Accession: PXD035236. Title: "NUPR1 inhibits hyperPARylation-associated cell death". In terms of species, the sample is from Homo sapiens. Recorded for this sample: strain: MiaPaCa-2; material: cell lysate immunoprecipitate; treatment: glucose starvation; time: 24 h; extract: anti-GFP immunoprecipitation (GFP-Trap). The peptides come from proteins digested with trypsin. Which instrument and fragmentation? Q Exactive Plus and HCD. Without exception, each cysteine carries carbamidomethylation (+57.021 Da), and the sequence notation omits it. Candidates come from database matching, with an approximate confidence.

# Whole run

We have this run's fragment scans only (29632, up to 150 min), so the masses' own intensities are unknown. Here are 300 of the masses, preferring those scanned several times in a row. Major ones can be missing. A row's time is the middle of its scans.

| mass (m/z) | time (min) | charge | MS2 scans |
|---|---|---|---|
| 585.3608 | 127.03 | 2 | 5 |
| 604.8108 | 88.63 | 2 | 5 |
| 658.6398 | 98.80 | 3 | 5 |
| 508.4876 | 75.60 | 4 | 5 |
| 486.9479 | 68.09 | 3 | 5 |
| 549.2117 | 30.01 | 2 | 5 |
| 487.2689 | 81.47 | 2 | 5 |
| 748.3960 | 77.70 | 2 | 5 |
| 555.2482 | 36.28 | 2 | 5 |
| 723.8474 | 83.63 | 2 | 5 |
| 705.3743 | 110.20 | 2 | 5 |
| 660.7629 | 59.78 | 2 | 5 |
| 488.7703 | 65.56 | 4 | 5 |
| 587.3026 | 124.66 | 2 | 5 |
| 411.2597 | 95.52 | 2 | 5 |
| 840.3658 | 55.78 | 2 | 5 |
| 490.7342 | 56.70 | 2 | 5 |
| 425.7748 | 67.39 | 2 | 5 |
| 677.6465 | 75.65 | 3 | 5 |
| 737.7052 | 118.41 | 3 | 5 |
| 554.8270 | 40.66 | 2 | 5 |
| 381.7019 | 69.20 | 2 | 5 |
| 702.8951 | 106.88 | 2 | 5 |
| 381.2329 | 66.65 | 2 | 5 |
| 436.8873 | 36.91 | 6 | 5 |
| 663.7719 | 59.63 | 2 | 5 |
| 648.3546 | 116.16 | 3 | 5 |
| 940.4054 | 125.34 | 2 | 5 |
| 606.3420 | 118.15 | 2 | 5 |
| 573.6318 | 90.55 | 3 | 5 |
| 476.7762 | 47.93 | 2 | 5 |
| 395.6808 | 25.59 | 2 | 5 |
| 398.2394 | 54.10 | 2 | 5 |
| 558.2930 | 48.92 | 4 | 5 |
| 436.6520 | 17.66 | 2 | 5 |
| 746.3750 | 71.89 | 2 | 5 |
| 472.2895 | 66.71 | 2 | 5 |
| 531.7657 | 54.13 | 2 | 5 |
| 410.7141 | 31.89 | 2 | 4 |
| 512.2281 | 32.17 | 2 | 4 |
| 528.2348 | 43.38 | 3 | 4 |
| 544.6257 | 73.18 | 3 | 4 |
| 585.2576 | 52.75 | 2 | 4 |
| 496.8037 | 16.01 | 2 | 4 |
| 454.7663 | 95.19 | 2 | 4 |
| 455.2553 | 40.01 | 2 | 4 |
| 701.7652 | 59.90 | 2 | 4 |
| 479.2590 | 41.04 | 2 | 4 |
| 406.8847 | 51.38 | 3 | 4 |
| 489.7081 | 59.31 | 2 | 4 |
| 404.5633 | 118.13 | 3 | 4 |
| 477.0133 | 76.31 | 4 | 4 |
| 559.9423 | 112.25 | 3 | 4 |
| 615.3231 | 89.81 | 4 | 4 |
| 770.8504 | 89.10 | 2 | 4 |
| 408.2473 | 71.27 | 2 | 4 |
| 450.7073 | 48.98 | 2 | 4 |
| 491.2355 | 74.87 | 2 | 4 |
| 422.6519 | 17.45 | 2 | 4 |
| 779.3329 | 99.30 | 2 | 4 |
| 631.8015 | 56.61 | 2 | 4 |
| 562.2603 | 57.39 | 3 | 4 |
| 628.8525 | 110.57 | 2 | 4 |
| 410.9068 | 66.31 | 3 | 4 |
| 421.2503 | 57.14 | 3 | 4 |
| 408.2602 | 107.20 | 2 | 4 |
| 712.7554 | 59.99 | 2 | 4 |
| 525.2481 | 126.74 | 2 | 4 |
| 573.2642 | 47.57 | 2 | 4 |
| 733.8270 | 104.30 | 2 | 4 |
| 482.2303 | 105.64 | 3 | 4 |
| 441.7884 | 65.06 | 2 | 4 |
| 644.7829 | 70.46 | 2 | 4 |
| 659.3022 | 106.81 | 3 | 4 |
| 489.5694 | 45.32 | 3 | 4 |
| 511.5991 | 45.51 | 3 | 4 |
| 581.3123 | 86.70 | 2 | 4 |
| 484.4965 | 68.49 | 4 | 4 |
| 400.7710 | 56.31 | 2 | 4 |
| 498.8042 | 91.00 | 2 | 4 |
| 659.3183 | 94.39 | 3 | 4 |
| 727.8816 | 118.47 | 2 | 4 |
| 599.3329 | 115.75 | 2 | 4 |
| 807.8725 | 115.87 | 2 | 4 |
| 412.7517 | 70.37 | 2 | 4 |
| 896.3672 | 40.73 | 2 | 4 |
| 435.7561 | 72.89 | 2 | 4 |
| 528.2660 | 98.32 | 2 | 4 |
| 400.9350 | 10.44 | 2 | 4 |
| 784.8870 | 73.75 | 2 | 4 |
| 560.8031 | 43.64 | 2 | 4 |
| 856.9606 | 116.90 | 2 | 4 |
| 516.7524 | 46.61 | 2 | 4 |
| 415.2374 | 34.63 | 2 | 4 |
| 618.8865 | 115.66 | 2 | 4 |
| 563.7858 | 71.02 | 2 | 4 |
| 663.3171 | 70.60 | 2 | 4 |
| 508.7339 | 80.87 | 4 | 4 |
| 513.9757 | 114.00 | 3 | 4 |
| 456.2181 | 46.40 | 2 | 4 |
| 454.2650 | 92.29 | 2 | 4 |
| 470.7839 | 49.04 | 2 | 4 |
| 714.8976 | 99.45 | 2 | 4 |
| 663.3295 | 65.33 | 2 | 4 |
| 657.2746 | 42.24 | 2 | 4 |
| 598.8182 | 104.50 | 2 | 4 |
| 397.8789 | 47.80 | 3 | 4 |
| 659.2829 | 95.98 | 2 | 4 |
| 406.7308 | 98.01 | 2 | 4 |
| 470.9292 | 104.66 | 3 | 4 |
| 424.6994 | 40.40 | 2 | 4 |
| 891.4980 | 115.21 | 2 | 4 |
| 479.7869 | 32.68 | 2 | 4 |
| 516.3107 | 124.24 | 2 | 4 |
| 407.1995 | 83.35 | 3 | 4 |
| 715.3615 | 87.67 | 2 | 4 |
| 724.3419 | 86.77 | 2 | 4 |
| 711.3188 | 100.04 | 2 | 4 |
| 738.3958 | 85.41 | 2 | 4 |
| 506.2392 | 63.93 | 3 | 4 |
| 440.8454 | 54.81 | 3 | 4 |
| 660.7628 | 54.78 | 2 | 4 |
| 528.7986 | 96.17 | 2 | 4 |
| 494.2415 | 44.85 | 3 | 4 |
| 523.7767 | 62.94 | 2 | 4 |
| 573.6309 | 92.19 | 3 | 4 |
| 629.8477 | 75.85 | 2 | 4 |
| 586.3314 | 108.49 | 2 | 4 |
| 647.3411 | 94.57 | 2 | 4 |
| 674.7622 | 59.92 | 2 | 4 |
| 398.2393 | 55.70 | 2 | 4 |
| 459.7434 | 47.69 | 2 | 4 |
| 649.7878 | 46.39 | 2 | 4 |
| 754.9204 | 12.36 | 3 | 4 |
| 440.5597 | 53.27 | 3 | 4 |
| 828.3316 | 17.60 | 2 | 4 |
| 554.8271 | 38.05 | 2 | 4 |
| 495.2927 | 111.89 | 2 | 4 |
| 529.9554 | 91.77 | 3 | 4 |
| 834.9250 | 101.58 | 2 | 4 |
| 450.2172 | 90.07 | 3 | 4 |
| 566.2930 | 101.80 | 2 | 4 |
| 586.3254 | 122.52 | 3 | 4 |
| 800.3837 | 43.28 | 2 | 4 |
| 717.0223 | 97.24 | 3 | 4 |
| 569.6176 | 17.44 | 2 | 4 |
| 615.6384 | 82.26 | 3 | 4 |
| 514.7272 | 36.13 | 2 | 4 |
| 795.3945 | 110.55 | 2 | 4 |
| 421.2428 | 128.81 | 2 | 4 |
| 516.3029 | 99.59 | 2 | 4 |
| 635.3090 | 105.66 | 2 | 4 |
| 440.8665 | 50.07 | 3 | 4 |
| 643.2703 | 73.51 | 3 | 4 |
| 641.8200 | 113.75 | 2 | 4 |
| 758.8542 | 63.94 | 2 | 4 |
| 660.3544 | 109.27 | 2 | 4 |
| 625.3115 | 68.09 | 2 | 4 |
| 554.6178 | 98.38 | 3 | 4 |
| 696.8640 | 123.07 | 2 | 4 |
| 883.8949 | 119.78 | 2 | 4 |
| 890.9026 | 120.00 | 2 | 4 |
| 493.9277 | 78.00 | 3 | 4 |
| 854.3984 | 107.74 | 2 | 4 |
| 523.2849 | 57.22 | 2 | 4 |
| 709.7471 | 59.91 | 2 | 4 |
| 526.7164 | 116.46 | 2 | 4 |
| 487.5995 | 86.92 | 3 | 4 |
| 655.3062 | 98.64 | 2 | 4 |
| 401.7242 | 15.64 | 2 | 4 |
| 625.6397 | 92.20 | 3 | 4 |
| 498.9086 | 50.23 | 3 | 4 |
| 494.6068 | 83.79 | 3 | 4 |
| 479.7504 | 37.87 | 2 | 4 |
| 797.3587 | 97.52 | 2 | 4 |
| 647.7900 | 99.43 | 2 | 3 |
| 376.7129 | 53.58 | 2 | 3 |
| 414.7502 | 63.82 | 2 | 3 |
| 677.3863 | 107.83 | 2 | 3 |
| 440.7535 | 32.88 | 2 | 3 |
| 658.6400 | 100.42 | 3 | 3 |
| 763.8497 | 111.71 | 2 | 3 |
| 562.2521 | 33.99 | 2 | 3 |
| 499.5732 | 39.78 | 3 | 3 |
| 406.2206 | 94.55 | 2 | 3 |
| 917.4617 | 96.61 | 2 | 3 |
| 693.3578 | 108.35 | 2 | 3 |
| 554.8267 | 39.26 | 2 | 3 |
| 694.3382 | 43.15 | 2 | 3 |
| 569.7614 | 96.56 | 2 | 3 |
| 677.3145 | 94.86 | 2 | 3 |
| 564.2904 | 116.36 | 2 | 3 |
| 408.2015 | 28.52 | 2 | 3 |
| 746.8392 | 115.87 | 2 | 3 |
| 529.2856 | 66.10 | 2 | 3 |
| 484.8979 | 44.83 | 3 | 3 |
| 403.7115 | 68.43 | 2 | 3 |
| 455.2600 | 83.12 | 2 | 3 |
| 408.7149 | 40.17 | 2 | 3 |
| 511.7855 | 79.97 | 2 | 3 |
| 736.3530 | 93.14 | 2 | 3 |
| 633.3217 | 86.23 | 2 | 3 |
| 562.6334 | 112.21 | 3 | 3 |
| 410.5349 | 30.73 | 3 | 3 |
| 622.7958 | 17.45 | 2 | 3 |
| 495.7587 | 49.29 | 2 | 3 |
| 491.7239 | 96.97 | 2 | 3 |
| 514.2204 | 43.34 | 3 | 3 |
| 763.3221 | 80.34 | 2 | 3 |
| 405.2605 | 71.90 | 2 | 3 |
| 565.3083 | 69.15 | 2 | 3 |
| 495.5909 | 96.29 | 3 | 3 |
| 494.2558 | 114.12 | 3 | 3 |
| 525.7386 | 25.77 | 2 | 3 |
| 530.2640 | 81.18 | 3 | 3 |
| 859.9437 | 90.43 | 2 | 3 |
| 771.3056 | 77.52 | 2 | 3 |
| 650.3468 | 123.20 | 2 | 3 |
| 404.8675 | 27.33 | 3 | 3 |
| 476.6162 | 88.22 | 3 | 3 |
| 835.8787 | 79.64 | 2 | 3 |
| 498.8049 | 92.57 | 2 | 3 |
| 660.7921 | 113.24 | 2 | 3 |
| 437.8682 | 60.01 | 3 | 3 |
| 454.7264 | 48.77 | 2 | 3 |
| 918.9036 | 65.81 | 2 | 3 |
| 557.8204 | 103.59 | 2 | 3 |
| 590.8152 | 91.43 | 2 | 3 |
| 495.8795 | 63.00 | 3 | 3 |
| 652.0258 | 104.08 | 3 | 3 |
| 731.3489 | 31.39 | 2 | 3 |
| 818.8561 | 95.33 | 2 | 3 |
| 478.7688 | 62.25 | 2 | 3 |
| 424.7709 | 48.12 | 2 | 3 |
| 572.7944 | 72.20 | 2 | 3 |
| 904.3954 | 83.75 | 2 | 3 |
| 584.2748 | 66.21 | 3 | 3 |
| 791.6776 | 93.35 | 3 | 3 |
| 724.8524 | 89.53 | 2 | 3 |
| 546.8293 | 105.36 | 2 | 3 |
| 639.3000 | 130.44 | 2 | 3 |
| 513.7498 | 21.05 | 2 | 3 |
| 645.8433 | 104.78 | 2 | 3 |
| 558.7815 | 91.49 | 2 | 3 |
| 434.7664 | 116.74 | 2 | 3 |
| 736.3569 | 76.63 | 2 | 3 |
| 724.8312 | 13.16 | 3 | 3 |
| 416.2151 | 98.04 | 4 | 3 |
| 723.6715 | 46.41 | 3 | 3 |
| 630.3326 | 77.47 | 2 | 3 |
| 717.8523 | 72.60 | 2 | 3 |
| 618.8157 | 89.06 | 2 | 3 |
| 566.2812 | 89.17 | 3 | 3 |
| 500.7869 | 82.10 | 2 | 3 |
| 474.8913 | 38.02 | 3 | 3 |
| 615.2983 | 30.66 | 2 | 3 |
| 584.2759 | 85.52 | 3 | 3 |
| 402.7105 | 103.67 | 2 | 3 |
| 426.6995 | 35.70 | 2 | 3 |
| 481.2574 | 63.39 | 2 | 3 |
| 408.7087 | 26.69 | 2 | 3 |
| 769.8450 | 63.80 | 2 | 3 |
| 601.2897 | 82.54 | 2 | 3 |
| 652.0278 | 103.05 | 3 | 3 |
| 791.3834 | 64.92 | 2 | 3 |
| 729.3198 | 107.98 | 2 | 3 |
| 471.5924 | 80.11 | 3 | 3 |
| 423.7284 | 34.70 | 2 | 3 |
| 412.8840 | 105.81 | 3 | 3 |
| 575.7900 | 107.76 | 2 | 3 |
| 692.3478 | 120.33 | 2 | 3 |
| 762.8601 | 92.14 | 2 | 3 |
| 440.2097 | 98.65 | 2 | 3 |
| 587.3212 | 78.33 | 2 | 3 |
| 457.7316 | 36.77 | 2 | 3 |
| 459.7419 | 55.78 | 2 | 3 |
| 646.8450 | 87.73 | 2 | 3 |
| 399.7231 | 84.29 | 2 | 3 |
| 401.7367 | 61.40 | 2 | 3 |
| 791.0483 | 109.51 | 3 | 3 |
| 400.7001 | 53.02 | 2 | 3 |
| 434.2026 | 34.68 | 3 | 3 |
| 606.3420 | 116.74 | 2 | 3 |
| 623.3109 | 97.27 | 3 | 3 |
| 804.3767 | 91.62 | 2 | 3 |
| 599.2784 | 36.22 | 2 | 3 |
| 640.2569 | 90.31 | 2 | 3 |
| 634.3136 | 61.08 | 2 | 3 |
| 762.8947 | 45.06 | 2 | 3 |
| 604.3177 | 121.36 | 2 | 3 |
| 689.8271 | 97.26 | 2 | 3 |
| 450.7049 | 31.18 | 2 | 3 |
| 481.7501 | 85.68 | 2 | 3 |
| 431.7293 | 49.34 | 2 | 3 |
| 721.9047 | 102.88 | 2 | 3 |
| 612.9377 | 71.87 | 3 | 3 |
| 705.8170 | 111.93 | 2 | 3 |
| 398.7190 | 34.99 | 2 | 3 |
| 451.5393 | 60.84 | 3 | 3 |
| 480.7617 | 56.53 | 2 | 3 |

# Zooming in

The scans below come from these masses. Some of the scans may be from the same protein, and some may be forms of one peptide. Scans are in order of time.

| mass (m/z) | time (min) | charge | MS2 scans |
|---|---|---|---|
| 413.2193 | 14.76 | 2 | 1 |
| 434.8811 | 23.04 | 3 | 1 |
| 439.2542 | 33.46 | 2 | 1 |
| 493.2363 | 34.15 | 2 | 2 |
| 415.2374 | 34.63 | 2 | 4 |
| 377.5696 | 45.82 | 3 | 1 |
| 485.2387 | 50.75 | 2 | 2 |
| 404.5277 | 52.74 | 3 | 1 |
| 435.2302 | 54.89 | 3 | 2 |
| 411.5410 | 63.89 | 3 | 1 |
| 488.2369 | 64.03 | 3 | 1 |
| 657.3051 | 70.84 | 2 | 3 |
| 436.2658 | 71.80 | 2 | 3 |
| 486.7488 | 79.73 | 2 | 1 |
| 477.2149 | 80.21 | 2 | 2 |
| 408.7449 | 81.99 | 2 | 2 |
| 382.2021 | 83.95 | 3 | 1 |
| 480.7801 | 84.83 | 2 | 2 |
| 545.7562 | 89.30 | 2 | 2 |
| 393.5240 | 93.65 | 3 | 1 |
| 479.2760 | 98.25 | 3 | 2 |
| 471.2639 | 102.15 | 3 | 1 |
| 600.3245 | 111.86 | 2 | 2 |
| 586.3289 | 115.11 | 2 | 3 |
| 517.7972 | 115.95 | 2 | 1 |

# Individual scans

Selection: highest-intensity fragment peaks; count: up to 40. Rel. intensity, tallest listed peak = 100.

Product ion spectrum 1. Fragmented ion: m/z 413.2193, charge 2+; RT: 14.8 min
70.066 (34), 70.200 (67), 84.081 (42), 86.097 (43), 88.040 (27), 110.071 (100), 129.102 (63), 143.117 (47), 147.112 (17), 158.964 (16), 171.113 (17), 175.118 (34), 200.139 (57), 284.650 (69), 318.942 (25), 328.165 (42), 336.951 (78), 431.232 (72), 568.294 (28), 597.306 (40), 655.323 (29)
Peaks accounted for: immonium L/I 86.097 | immonium H 110.071 | a2 143.117 | b2 171.113 | y1 175.118 | y5^2+ 284.650 | y6^2+ 328.165 | y4 431.232 | y5 568.294 | y6 655.323
Likeliest peptide: GLSHGAQR (confidence 0.98)
Source protein: Polyamine deacetylase HDAC10 (HDAC10, Q969S8)

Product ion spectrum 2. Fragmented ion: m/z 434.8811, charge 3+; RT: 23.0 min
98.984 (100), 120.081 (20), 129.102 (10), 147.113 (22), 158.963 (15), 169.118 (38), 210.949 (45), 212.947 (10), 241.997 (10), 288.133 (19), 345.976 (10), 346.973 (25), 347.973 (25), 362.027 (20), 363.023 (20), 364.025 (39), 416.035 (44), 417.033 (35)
Peaks accounted for: none made
Likeliest peptide: no peptide assigned

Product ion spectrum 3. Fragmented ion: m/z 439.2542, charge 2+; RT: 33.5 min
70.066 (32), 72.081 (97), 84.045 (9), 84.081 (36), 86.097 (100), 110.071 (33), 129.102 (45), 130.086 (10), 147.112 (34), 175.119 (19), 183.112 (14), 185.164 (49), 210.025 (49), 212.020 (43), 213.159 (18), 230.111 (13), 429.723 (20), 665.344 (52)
Peaks accounted for: none made
Likeliest peptide: none found

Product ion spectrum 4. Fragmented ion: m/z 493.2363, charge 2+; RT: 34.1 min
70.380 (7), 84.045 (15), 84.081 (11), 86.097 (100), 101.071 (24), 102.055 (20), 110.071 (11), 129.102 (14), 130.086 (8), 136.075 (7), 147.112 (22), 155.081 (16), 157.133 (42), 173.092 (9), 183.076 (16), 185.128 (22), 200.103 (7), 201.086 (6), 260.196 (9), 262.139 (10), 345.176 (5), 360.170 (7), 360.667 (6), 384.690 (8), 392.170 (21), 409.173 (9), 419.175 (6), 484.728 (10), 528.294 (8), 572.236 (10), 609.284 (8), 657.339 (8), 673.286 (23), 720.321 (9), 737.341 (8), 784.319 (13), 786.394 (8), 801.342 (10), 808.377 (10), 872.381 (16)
Peaks accounted for: immonium Q-NH3 84.045 | immonium K-NH3 84.081 | immonium L/I 86.097 | immonium Q 101.071 | y1-H2O 129.102 | y1-NH3 130.086 | immonium Y 136.075 | y1 147.112 | a2 157.133 | b2 185.128 | internal AQ 200.103 | y2 262.139 | y3-CH4SO 345.176 | y6-H2O^2+ 392.170 | y3 409.173 | y4 572.236 | y5-CH4SO 609.284 | y5 673.286 | y6-CH4SO 737.341 | y6-NH3 784.319 | y6 801.342 | y7-CH4SO 808.377 | y7 872.381
Likeliest peptide: LAQTYM(ox)DK (confidence 0.99)
Source protein: Amyloid protein-binding protein 2 (APPBP2, Q92624)

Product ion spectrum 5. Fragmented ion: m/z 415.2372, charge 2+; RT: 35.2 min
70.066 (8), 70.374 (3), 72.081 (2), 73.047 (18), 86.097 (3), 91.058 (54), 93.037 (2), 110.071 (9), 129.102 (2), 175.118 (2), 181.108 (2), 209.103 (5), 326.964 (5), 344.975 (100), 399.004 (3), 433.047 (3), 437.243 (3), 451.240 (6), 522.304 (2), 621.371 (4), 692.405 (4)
Peaks accounted for: immonium V 72.081 | immonium L/I 86.097 | immonium H 110.071 | y1 175.118 | a2 181.108 | b2 209.103 | y4 522.304 | y5 621.371 | y6 692.405
Likeliest peptide: HAVYLAR (confidence 0.90)
Source protein: Amyloid protein-binding protein 2 (APPBP2, Q92624)

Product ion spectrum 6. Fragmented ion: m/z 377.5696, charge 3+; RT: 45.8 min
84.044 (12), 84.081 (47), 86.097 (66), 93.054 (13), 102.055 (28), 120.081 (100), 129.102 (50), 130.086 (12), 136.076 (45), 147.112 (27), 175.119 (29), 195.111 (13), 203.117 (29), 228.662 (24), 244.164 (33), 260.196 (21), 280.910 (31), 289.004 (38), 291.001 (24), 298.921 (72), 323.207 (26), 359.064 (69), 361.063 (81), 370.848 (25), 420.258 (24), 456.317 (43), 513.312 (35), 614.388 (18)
Peaks accounted for: immonium K-NH3 84.081 | immonium L/I 86.097 | y1-H2O 129.102 | y1-NH3 130.086 | y1 147.112 | y4^2+ 228.662 | y2 260.196 | b3 323.207 | b4 420.258 | y4 456.317 | y6 614.388
Likeliest peptide: KPPPPSAPVIK (confidence 0.99)
Source protein: SH3 domain-containing kinase-binding protein 1 (SH3KBP1, Q96B97)

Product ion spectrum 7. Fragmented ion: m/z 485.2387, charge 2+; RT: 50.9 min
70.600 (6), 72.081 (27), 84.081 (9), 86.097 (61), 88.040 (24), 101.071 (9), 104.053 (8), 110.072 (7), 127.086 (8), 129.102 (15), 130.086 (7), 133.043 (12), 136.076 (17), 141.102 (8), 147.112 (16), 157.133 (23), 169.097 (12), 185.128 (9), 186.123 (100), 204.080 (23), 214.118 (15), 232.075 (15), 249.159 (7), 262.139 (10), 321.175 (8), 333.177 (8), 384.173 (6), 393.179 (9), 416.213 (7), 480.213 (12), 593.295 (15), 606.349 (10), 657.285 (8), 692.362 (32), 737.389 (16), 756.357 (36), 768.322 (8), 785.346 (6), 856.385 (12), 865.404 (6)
Compared with scan 4, the neutral mass is about 16.00 Da lighter. Recurring here: that scan's b2, y1 and y2. Moved by the same mass: scan 4's y3 to 393.179, y5 to 657.285, y6 to 785.346, y7 to 856.385.
Peaks accounted for: immonium K-NH3 84.081 | immonium L/I 86.097 | immonium D 88.040 | immonium Q 101.071 | immonium M 104.053 | y1-H2O 129.102 | y1-NH3 130.086 | immonium Y 136.076 | y1 147.112 | a2 157.133 | b2 185.128 | y2 262.139 | y6-H2O^2+ 384.173 | y3 393.179 | y5 657.285 | y6-NH3 768.322 | y6 785.346 | y7 856.385
Likeliest peptide: LAQTYMDK (confidence 0.99)
Source protein: Amyloid protein-binding protein 2 (APPBP2, Q92624)

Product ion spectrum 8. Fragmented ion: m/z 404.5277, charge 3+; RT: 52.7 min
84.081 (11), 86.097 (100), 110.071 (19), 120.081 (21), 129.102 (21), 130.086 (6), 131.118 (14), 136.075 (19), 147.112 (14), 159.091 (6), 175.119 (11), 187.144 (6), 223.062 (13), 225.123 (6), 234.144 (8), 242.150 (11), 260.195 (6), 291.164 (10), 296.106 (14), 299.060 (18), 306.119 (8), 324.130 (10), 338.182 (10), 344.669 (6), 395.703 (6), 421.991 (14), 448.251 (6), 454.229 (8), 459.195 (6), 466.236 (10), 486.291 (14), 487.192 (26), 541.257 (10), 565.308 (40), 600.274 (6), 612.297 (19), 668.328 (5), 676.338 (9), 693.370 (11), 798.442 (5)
Peaks accounted for: immonium K-NH3 84.081 | immonium L/I 86.097 | immonium H 110.071 | y1-H2O 129.102 | y1-NH3 130.086 | immonium Y 136.075 | y1 147.112 | y2 234.144 | y3 291.164 | b3-H2O 306.119 | b3 324.130 | y4 454.229 | a4 459.195 | b4 487.192 | y5 541.257 | b5 600.274 | y6 612.297
Likeliest peptide: HADYIASYGSK (confidence 0.99)
Source protein: Geranylgeranyl transferase type-2 subunit beta (RABGGTB, P53611)

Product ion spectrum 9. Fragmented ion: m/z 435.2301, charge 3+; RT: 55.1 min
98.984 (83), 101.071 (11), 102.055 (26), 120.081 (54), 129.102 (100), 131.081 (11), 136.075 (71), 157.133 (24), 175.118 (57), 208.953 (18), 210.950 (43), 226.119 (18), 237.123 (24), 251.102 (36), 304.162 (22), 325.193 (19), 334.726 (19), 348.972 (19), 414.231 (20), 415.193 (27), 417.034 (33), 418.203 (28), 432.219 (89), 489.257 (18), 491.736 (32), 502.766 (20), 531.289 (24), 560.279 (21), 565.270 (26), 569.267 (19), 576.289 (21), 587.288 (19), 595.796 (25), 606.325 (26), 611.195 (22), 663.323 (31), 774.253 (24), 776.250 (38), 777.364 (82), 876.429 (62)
Peaks accounted for: immonium Q 101.071 | a2 157.133 | y1 175.118 | internal ADKV 414.231 | y3 489.257 | y8^2+ 502.766 | y9^2+ 560.279 | y4 576.289 | y10-NH3^2+ 587.288 | y10^2+ 595.796 | y5 663.323 | y6 777.364 | y7 876.429
Likeliest peptide: LADKVNSSWQR (confidence 0.99)
Source protein: Pyridoxal phosphate homeostasis protein (PLPBP, O94903)

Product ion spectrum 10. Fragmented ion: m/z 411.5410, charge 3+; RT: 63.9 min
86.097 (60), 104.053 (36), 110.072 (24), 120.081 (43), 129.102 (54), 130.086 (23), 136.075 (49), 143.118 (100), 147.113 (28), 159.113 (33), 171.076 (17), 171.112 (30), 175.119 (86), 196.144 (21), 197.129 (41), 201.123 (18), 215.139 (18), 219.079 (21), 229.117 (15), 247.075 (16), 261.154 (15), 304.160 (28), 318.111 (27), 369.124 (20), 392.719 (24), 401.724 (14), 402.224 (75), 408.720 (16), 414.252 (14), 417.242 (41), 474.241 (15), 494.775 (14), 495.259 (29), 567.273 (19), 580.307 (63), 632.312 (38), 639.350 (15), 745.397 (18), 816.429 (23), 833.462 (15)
Peaks accounted for: immonium L/I 86.097 | immonium M 104.053 | immonium H 110.072 | y1-H2O 129.102 | y1-NH3 130.086 | immonium Y 136.075 | a2 143.118 | y1 147.113 | b2 171.112 | internal DM-CO 219.079 | internal DM 247.075 | y2 261.154 | internal ADM 318.111 | y7^2+ 408.720 | y8^2+ 474.241 | y4 495.259 | y10^2+ 567.273 | y5 632.312 | y6 745.397 | y7 816.429
Likeliest peptide: VADMALHYANK (confidence 0.99)
Source protein: T-complex protein 1 subunit theta (CCT8, P50990)

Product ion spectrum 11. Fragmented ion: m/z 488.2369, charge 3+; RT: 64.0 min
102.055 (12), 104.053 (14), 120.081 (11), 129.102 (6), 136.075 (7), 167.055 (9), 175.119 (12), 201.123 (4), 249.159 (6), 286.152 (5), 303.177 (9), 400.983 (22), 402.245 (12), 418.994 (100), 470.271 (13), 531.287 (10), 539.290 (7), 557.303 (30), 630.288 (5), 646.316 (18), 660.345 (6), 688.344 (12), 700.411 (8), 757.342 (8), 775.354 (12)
Peaks accounted for: none made
Likeliest peptide: unassigned

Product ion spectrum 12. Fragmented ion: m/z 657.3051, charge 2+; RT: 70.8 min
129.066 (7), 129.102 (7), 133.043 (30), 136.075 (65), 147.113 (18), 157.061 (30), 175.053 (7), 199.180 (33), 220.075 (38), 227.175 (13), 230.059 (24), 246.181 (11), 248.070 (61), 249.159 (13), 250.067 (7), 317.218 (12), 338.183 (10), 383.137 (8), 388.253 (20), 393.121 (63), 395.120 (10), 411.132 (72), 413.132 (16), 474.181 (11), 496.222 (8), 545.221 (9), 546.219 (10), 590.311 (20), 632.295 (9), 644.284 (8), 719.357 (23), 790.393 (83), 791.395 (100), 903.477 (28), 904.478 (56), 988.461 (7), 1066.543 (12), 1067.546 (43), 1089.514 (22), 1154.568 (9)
Peaks accounted for: y1-H2O 129.102 | a1 133.043 | immonium Y 136.075 | y1 147.113 | a2 220.075 | b2-H2O 230.059 | y2 246.181 | b2 248.070 | y3 317.218 | a3 383.137 | y4 388.253 | b3-H2O 393.121 | b3 411.132 | y6 590.311 | y7 719.357 | y8 790.393 | y9 903.477 | y10 1066.543
Likeliest peptide: CSYIAESDAAVK (confidence 0.99)
Source protein: Amyloid protein-binding protein 2 (APPBP2, Q92624)

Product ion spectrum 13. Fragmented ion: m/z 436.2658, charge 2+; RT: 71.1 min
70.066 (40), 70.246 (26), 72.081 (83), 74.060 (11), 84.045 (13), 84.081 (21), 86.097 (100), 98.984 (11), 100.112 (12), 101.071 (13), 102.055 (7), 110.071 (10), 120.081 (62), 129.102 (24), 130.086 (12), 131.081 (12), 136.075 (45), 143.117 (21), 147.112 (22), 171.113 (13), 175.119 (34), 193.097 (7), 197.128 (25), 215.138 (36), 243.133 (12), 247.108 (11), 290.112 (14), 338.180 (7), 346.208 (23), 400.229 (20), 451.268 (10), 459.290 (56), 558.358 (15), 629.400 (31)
Peaks accounted for: immonium V 72.081 | immonium E-H2O 84.045 | immonium K-NH3 84.081 | immonium L/I 86.097 | immonium Q 101.071 | a1 102.055 | y1-H2O 129.102 | y1-NH3 130.086 | internal AV-CO 143.117 | y1 147.112 | internal AV 171.113 | a2 215.138 | b2 243.133 | y3 346.208 | y4 459.290 | y5 558.358 | y6 629.400
Likeliest peptide: ELAVLAQK (confidence 0.99)
Source protein: Arsenite methyltransferase (AS3MT, Q9HBK9)

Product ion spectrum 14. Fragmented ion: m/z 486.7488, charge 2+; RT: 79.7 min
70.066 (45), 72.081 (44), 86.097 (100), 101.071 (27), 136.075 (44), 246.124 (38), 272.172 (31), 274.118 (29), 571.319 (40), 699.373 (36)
Peaks accounted for: immonium P 70.066 | immonium L/I 86.097 | immonium Q 101.071 | a2 246.124 | y2 272.172 | b2 274.118 | y5 571.319 | y6 699.373
Likeliest peptide: SWQGLEPR (confidence 0.90)
Source protein: 2-(3-amino-3-carboxypropyl)histidine synthase subunit 2 (DPH2, Q9BQC3)

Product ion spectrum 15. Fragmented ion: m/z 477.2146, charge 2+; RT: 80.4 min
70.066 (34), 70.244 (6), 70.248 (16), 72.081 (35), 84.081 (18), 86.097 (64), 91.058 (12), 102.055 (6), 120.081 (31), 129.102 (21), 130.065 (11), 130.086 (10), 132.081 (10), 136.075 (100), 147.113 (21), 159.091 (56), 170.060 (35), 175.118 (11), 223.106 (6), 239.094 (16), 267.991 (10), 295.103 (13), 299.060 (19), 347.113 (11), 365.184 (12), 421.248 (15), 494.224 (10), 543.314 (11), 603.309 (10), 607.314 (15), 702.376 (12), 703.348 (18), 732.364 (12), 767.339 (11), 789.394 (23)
Peaks accounted for: immonium K-NH3 84.081 | immonium L/I 86.097 | immonium E 102.055 | y1-H2O 129.102 | y1-NH3 130.086 | y1 147.113 | immonium W 159.091 | b2 347.113 | y3 365.184 | y4 494.224 | y5-CH4SO 543.314 | y5 607.314 | y6 767.339
Likeliest peptide: WCIEAM(ox)K (confidence 0.99)
Source protein: Amyloid protein-binding protein 2 (APPBP2, Q92624)

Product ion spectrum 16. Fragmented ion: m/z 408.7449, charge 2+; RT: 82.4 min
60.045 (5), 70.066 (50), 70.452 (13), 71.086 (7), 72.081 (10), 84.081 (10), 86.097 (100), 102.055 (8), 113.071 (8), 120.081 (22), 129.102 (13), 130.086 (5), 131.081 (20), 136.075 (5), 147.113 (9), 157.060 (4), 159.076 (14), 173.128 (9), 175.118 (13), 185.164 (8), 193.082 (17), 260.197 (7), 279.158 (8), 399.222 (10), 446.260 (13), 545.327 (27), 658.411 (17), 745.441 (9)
Peaks accounted for: immonium S 60.045 | immonium V 72.081 | immonium K-NH3 84.081 | immonium L/I 86.097 | y1-H2O 129.102 | y1-NH3 130.086 | a2 131.081 | y1 147.113 | b2 159.076 | y2 260.197 | internal LVDA 399.222 | y4 446.260 | y5 545.327 | y6 658.411 | y7 745.441
Likeliest peptide: ASLVDAIK (confidence 0.99)
Source protein: Calmodulin-lysine N-methyltransferase (CAMKMT, Q7Z624)

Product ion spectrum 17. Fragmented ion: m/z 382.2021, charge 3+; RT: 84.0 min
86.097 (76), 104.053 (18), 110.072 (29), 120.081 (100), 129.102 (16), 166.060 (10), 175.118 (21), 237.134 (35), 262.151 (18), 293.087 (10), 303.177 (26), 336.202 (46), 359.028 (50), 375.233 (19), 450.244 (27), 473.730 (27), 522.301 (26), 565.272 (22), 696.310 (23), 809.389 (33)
Peaks accounted for: immonium L/I 86.097 | immonium M 104.053 | immonium H 110.072 | immonium F 120.081 | y1 175.118 | internal VH 237.134 | y2 303.177 | b3 336.202 | y3 450.244 | y7^2+ 473.730 | y4 565.272 | y5 696.310 | y6 809.389
Likeliest peptide: VVHIMDFQR (confidence 0.99)
Source protein: Matrin-3 (MATR3, P43243)

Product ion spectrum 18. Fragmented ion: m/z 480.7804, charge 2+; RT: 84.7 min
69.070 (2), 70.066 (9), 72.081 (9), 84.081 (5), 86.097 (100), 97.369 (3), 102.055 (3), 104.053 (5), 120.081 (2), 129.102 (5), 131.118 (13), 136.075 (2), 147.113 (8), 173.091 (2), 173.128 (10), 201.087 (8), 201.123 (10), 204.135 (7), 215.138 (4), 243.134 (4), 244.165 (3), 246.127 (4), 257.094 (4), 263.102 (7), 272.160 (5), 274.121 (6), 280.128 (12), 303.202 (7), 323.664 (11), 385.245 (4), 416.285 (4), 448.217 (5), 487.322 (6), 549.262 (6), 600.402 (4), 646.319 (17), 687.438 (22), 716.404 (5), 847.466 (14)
Peaks accounted for: immonium V 72.081 | immonium K-NH3 84.081 | immonium L/I 86.097 | y1-H2O 129.102 | y1 147.113 | internal SI-CO 173.128 | internal SI 201.123 | y2 204.135 | y5^2+ 244.165 | a2 246.127 | internal SIA 272.160 | b2 274.121 | y3 303.202 | internal SIAL 385.245 | y4 416.285 | y5 487.322 | y6 600.402 | y7 687.438 | y8 847.466
Likeliest peptide: ICSIALVGK (confidence 0.99)
Source protein: CTP synthase 2 (CTPS2, Q9NRF8)

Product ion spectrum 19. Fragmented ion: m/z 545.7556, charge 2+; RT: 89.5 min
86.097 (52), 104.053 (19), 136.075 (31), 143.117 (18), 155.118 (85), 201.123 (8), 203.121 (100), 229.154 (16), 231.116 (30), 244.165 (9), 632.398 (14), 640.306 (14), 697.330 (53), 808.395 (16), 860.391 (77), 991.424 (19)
Peaks accounted for: immonium M 104.053 | immonium Y 136.075 | a2 203.121 | y2-NH3 229.154 | b2 231.116 | y5 640.306 | y6 697.330 | y7 860.391 | y8 991.424
Likeliest peptide: VMYGFCSVK (confidence 0.99)
Source protein: Drebrin (DBN1, Q16643)

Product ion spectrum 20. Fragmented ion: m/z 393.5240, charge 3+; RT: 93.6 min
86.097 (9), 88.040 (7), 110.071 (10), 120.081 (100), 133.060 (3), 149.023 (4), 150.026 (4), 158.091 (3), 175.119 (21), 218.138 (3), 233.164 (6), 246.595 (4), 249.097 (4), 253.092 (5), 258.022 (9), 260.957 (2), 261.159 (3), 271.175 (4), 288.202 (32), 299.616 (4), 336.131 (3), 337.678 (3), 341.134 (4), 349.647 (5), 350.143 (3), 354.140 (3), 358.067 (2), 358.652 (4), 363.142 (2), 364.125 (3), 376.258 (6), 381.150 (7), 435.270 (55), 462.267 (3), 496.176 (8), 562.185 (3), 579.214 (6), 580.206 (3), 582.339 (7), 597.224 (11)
Peaks accounted for: immonium L/I 86.097 | a1 88.040 | immonium H 110.071 | immonium F 120.081 | y1-NH3 158.091 | y1 175.119 | y3^2+ 218.138 | internal FL-CO 233.164 | internal HD 253.092 | internal FL 261.159 | y2-NH3 271.175 | y2 288.202 | internal HDT-H2O 336.131 | internal HDT 354.140 | b3-H2O 363.142 | b3-NH3 364.125 | b3 381.150 | y3 435.270 | b4 496.176 | b5-H2O 579.214 | y4 582.339 | b5 597.224
Likeliest peptide: DQHDTFFLR (confidence 0.98)
Source protein: Phenylalanine--tRNA ligase alpha subunit (FARSA, Q9Y285)

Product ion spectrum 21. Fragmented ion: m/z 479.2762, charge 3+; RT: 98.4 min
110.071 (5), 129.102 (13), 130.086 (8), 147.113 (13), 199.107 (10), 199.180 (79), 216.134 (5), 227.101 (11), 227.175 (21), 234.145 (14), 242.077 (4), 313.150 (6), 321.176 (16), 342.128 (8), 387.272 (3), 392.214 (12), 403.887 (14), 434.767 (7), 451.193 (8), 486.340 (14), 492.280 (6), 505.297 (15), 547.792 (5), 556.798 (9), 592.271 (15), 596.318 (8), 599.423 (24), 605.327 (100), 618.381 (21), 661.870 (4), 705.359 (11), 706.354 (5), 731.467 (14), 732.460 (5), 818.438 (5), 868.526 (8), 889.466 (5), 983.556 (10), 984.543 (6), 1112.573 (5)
Peaks accounted for: immonium H 110.071 | y1-H2O 129.102 | y1-NH3 130.086 | y1 147.113 | internal PE-CO 199.107 | a2 199.180 | y2-H2O 216.134 | internal PE 227.101 | b2 227.175 | y2 234.145 | y3 321.176 | internal PED 342.128 | y4 392.214 | y11^3+ 403.887 | y8^2+ 434.767 | y9^2+ 492.280 | y5 505.297 | y10-H2O^2+ 547.792 | y10^2+ 556.798 | internal PEDHL 592.271 | y11-H2O^2+ 596.318 | y11^2+ 605.327 | y6 618.381 | y12^2+ 661.870 | b6 705.359 | y7 731.467 | b7 818.438 | y8 868.526 | y9 983.556
Likeliest peptide: ILPEDHLLLASSK (confidence 0.99)
Source protein: Amyloid protein-binding protein 2 (APPBP2, Q92624)

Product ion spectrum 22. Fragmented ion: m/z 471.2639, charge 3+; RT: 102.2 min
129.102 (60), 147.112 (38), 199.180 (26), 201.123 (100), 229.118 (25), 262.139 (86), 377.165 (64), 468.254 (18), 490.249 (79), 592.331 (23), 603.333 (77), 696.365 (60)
Peaks accounted for: y1-H2O 129.102 | y1 147.112 | a2 201.123 | b2 229.118 | y2 262.139 | y3 377.165 | internal KPQN 468.254 | y4 490.249 | y10^2+ 592.331 | y5 603.333 | b6 696.365
Likeliest peptide: DLKPQNLLIDDK (confidence 0.99)
Source protein: Cyclin-dependent kinase 1 (CDK1, P06493)

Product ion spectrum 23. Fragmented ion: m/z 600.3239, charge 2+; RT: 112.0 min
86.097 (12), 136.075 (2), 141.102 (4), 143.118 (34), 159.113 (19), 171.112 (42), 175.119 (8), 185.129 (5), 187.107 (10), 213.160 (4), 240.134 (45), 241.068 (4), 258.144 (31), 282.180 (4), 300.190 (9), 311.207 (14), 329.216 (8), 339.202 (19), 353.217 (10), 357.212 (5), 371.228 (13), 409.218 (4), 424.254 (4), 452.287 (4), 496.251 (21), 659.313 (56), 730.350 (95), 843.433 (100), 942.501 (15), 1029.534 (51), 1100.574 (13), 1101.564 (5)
Peaks accounted for: immonium L/I 86.097 | immonium Y 136.075 | a2 143.118 | internal SV-CO 159.113 | b2 171.112 | y1 175.119 | internal LA 185.129 | internal SV 187.107 | internal VL 213.160 | b3-H2O 240.134 | b3 258.144 | internal SVL-H2O 282.180 | internal SVL 300.190 | a4 329.216 | b4-H2O 339.202 | b4 357.212 | internal ASVL 371.228 | y3 409.218 | b5-H2O 452.287 | y4 496.251 | y5 659.313 | y6 730.350 | y7 843.433 | y8 942.501 | y9 1029.534 | y10 1100.574
Likeliest peptide: VASVLAYSFSR (confidence 0.99)
Source protein: Amyloid protein-binding protein 2 (APPBP2, Q92624)

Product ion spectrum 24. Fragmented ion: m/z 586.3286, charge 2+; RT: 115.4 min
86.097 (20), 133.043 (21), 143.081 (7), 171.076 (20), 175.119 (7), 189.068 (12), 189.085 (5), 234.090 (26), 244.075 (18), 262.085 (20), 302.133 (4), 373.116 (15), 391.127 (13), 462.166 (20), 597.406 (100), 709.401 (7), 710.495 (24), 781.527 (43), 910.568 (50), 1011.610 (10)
Peaks accounted for: immonium L/I 86.097 | a1 133.043 | y1 175.119 | a2 234.090 | b2-H2O 244.075 | b2 262.085 | internal TEA 302.133 | b3-H2O 373.116 | b3 391.127 | b4 462.166 | y5 597.406 | y6 710.495 | y7 781.527 | y8 910.568 | y9 1011.610
Likeliest peptide: CTEALPLLVR (confidence 0.99)
Source protein: Importin-5 (IPO5, O00410)

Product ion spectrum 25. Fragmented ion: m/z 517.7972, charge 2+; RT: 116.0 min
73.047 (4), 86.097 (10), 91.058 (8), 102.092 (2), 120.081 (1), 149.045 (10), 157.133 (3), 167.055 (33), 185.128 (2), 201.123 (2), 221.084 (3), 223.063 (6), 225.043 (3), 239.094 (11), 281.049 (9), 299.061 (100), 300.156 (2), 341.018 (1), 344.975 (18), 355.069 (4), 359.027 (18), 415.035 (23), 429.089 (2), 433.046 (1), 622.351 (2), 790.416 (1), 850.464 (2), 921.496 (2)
Peaks accounted for: immonium L/I 86.097 | immonium F 120.081 | a2 157.133 | b2 185.128 | b3 300.156 | y6 622.351 | y8 850.464 | y9 921.496
Likeliest peptide: IADLGLASFK (confidence 0.90)
Source protein: Receptor-interacting serine/threonine-protein kinase 1 (RIPK1, Q13546)

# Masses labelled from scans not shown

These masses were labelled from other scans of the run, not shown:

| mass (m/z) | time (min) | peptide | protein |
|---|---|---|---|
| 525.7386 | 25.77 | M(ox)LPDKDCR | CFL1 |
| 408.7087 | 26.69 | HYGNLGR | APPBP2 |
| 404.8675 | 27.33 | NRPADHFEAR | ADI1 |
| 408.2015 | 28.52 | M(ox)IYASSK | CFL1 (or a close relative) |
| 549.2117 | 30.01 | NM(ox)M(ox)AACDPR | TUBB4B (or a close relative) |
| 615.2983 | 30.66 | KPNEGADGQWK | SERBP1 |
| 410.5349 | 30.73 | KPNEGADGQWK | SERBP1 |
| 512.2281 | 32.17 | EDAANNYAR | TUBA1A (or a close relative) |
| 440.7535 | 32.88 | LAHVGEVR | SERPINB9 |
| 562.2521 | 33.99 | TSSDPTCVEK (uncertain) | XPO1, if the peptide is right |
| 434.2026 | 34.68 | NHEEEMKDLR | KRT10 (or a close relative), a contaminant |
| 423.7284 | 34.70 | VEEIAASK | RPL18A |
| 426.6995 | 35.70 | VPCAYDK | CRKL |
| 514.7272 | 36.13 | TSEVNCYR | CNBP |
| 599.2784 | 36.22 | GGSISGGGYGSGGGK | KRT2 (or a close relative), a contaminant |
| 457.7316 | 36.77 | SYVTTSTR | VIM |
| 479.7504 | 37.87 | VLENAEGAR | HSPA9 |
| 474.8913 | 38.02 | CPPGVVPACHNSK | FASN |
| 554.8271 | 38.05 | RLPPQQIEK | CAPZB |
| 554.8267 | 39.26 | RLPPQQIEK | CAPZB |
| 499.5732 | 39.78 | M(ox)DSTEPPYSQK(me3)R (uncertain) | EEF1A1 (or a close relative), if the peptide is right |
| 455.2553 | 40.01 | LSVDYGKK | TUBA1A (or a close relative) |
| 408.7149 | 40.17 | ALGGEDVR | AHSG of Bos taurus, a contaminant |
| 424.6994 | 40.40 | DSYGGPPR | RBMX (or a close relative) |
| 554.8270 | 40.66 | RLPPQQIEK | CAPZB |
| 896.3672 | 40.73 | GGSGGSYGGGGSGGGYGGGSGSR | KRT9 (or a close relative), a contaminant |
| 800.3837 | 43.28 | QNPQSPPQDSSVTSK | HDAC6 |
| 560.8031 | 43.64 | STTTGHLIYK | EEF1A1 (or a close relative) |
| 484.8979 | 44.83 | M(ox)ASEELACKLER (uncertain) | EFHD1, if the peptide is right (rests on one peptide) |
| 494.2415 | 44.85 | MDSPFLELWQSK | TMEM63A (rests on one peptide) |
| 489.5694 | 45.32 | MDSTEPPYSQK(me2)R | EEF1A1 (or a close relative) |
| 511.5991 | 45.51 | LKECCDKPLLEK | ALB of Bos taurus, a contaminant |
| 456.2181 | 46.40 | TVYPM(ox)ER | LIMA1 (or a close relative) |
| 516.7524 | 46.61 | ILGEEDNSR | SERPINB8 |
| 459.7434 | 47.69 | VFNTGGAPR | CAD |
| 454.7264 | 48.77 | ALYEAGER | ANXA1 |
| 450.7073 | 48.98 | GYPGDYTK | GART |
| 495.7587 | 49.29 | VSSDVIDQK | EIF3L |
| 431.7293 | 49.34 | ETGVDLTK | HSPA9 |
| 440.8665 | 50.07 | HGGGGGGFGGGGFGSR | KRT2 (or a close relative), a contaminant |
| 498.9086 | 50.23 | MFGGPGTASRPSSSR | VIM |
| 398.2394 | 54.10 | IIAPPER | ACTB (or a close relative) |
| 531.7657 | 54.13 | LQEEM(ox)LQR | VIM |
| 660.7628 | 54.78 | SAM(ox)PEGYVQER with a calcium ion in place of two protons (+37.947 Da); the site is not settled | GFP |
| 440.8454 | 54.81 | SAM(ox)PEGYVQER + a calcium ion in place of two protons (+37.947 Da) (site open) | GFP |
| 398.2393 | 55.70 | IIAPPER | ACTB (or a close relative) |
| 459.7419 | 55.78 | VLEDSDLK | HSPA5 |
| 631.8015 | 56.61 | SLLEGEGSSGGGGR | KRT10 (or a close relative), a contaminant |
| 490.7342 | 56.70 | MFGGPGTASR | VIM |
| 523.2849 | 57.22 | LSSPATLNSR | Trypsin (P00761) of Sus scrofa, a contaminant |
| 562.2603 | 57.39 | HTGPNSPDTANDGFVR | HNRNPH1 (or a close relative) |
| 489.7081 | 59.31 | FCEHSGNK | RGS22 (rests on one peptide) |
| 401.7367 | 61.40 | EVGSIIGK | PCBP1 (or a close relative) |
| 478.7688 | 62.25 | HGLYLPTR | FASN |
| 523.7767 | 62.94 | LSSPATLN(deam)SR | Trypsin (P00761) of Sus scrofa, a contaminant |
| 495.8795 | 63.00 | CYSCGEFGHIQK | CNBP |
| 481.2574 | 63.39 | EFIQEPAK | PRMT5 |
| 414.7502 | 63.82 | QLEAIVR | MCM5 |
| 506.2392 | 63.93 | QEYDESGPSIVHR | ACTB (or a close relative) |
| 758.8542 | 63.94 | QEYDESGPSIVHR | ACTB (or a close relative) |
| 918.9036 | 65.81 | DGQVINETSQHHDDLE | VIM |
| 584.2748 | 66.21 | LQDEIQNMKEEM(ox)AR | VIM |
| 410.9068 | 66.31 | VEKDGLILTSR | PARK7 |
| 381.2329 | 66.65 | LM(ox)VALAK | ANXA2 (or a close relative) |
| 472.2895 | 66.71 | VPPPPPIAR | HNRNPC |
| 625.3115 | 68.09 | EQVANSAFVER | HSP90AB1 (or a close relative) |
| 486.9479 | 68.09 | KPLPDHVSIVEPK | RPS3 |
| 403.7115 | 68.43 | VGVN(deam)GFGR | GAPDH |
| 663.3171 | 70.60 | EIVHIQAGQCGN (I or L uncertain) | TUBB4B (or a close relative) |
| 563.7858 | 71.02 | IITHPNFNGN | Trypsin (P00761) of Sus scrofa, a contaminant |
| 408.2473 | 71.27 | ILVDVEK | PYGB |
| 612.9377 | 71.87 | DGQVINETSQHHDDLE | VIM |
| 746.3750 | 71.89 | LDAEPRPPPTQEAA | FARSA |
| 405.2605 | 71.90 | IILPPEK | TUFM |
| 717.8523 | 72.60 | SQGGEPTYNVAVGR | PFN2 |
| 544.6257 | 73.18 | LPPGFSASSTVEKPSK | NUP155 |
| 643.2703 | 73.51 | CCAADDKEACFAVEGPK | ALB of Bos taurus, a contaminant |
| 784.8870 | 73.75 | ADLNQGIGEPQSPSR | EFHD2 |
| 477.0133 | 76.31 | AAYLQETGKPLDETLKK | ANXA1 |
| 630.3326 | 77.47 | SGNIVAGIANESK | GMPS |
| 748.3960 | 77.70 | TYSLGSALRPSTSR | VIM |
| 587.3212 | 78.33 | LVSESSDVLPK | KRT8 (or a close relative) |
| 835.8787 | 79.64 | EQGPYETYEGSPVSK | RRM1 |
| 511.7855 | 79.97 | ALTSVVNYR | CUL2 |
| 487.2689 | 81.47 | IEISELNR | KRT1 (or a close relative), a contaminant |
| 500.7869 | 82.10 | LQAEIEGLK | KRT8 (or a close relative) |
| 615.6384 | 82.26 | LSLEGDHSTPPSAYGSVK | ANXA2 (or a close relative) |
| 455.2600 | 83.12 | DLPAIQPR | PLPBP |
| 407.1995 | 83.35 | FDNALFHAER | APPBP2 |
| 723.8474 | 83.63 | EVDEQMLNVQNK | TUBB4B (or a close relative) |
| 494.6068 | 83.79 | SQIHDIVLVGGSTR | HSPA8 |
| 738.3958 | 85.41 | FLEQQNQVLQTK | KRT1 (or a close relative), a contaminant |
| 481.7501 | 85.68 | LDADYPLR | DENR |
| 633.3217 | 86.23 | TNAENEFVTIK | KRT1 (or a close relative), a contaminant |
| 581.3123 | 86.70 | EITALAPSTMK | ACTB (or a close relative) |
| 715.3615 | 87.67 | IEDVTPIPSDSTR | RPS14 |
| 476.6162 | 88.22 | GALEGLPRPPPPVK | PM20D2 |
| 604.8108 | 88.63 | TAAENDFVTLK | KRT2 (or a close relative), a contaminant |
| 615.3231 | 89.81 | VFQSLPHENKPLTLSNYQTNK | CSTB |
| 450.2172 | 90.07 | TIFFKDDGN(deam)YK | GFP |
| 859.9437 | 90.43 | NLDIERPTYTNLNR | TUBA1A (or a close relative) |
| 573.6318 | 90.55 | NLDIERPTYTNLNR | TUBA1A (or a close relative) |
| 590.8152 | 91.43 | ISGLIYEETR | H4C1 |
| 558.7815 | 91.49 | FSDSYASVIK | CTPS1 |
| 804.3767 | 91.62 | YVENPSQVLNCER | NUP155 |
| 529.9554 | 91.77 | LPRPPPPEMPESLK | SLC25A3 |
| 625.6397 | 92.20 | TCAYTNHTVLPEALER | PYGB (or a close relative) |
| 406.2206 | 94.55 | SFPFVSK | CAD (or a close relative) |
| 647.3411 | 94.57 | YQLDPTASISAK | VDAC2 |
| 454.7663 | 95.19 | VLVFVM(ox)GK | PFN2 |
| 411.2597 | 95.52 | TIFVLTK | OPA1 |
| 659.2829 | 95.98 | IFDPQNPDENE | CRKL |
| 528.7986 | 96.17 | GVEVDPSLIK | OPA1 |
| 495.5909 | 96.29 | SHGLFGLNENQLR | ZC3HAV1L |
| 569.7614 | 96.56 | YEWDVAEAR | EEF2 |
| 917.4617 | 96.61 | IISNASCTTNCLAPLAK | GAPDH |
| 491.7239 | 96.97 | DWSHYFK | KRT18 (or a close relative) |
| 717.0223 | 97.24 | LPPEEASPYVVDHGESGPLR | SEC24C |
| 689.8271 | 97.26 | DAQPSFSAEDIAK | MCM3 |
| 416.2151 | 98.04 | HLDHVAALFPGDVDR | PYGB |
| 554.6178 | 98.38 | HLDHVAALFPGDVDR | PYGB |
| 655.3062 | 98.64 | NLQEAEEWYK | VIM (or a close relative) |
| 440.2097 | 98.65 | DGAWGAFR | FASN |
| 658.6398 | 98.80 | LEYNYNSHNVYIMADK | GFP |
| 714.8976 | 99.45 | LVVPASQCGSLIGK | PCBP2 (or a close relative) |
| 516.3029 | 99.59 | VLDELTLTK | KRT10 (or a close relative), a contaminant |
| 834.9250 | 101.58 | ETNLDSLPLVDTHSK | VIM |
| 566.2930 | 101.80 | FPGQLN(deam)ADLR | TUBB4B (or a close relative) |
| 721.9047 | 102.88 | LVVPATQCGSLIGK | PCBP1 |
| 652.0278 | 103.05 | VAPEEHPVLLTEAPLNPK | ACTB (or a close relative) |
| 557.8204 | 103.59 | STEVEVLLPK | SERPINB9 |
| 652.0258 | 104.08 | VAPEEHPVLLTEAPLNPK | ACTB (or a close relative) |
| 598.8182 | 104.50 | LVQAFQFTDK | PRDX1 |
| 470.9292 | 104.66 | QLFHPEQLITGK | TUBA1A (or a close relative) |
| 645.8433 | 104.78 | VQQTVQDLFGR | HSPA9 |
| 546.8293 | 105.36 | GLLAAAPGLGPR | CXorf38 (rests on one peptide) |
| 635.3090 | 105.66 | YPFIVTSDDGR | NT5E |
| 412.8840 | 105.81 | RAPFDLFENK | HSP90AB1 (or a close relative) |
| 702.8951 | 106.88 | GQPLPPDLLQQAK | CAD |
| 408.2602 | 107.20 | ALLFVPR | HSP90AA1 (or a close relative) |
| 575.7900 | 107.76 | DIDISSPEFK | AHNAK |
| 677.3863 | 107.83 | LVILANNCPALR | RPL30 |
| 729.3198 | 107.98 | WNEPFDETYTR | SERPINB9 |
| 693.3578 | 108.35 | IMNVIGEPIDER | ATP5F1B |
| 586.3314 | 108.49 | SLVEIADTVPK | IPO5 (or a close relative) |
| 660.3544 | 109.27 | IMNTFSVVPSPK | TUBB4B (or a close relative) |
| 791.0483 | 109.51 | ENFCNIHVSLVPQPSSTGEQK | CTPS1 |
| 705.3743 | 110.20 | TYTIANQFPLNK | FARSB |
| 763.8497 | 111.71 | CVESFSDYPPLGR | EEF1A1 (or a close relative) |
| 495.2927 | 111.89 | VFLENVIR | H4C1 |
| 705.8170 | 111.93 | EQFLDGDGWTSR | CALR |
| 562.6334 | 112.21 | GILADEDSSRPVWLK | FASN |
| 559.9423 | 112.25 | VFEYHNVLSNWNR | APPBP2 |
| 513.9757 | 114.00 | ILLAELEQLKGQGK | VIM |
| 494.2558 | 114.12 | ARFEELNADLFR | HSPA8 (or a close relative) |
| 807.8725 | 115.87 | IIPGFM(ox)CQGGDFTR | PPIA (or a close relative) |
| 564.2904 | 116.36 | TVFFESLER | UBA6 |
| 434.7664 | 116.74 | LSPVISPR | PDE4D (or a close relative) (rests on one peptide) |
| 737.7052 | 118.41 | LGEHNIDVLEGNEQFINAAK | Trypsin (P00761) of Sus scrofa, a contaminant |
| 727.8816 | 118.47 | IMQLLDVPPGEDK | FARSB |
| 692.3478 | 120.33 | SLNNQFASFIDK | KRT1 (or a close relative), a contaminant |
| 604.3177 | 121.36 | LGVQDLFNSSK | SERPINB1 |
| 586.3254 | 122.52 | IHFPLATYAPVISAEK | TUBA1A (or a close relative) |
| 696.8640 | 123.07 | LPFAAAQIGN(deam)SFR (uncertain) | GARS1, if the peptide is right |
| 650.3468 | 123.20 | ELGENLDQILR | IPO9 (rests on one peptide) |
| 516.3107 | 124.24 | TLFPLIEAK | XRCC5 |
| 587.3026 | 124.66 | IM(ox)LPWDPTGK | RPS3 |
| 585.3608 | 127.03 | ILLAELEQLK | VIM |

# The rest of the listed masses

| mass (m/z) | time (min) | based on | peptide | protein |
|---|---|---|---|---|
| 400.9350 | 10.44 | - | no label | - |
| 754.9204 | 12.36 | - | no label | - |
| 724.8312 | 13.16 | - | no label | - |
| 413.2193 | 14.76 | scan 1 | GLSHGAQR | HDAC10 |
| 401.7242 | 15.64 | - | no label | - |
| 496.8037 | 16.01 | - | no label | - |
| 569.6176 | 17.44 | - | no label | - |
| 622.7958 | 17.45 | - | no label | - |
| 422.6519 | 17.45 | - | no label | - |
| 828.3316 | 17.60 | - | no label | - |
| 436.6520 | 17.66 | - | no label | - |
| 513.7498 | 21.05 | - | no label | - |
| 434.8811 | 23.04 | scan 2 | no label | - |
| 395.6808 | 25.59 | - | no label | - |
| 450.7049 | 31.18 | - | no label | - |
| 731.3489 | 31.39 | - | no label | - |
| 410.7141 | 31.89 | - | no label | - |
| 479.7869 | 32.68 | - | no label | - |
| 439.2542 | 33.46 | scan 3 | no label | - |
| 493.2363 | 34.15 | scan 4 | LAQTYM(ox)DK | APPBP2 |
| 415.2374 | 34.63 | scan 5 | HAVYLAR | APPBP2 |
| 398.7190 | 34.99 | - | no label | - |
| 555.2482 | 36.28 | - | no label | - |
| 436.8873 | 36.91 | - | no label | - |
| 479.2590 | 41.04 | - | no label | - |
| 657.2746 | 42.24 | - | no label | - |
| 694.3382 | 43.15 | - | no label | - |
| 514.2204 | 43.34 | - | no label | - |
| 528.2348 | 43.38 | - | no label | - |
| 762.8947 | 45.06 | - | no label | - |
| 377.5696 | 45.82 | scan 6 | KPPPPSAPVIK | SH3KBP1 |
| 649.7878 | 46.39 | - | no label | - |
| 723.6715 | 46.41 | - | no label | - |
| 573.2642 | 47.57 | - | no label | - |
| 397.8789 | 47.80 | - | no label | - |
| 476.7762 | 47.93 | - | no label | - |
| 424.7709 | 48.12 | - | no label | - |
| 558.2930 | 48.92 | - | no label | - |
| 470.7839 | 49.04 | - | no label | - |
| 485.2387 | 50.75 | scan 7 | LAQTYMDK | APPBP2 |
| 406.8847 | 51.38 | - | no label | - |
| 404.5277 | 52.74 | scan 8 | HADYIASYGSK | RABGGTB |
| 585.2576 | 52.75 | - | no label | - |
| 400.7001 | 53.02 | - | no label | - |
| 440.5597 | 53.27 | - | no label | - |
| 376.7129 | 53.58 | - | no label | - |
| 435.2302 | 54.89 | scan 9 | LADKVNSSWQR | PLPBP |
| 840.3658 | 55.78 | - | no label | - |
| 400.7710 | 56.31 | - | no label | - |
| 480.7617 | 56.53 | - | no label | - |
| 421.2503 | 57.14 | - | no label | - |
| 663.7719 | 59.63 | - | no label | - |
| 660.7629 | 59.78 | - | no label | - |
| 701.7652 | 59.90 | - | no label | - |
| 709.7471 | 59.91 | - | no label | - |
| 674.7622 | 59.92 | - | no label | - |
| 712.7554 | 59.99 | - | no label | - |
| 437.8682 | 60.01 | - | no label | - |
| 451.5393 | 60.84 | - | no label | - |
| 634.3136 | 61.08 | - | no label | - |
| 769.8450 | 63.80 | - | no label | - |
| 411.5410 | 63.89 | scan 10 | VADMALHYANK | CCT8 |
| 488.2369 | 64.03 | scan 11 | no label | - |
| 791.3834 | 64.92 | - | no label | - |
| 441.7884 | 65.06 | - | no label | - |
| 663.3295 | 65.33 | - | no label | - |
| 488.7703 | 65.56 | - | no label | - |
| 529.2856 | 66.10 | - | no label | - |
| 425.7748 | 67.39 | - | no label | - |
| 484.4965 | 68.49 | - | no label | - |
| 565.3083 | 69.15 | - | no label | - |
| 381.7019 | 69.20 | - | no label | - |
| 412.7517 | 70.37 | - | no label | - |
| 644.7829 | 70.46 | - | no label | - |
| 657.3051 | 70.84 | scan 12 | CSYIAESDAAVK | APPBP2 |
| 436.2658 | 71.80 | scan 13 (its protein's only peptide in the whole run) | ELAVLAQK | AS3MT (rests on one peptide) |
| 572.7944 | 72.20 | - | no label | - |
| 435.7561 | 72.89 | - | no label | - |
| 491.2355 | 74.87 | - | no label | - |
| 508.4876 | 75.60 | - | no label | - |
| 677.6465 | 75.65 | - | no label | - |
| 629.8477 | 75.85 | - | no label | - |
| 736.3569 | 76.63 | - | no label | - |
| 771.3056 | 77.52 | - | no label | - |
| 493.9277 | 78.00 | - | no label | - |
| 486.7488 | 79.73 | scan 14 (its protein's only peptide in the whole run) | SWQGLEPR | DPH2 (rests on one peptide) |
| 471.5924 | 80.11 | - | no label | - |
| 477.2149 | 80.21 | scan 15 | WCIEAM(ox)K | APPBP2 |
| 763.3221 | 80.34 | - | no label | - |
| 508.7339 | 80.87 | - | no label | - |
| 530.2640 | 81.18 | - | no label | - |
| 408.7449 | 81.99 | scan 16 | ASLVDAIK | CAMKMT |
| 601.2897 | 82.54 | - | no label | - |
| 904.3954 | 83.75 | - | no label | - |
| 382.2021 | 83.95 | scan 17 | VVHIMDFQR | MATR3 |
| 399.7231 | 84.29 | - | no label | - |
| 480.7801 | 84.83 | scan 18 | ICSIALVGK | CTPS2 |
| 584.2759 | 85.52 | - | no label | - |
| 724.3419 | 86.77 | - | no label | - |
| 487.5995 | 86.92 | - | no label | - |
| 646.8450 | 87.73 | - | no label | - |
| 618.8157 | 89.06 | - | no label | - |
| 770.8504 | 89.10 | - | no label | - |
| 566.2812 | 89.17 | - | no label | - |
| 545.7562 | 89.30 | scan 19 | VMYGFCSVK | DBN1 |
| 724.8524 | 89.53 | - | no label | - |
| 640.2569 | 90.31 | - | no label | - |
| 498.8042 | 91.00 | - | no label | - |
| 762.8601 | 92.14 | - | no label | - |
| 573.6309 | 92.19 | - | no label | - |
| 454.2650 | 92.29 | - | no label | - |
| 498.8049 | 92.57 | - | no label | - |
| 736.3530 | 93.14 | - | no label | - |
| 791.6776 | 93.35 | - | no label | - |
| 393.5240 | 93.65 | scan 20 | DQHDTFFLR | FARSA |
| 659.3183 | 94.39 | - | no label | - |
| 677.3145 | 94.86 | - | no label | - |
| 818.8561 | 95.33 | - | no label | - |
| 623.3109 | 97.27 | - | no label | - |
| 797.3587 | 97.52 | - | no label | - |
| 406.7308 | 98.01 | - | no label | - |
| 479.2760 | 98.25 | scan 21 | ILPEDHLLLASSK | APPBP2 |
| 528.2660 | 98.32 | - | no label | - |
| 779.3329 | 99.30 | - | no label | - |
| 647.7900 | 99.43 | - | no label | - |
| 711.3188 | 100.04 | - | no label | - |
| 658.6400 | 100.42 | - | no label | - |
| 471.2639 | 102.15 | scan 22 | DLKPQNLLIDDK | CDK1 |
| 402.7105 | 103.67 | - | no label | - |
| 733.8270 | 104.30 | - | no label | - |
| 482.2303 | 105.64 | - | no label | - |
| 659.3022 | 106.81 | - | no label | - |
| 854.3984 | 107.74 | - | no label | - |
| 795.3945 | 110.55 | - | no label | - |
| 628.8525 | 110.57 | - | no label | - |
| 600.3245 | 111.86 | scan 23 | VASVLAYSFSR | APPBP2 |
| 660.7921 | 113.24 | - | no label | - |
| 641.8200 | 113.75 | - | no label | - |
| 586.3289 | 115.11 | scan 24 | CTEALPLLVR | IPO5 |
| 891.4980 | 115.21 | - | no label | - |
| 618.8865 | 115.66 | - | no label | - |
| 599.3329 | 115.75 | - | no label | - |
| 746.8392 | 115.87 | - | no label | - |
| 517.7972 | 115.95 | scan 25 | IADLGLASFK | RIPK1 |
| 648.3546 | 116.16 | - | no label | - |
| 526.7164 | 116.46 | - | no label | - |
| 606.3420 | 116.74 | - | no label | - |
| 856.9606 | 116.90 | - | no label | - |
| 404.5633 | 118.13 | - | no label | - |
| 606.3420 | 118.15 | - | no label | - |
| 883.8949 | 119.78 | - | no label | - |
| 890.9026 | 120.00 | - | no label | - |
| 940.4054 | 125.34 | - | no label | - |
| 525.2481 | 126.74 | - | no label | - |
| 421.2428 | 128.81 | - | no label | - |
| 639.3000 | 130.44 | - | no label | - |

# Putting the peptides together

- Scans 4, 5, 7, 12, 15, 21 and 23: 6 peptides of Amyloid protein-binding protein 2 (APPBP2, Q92624). These scans cover residues 93-103, 105-116, 188-195, 228-234, 271-277 and 367-379 of its 585 residues.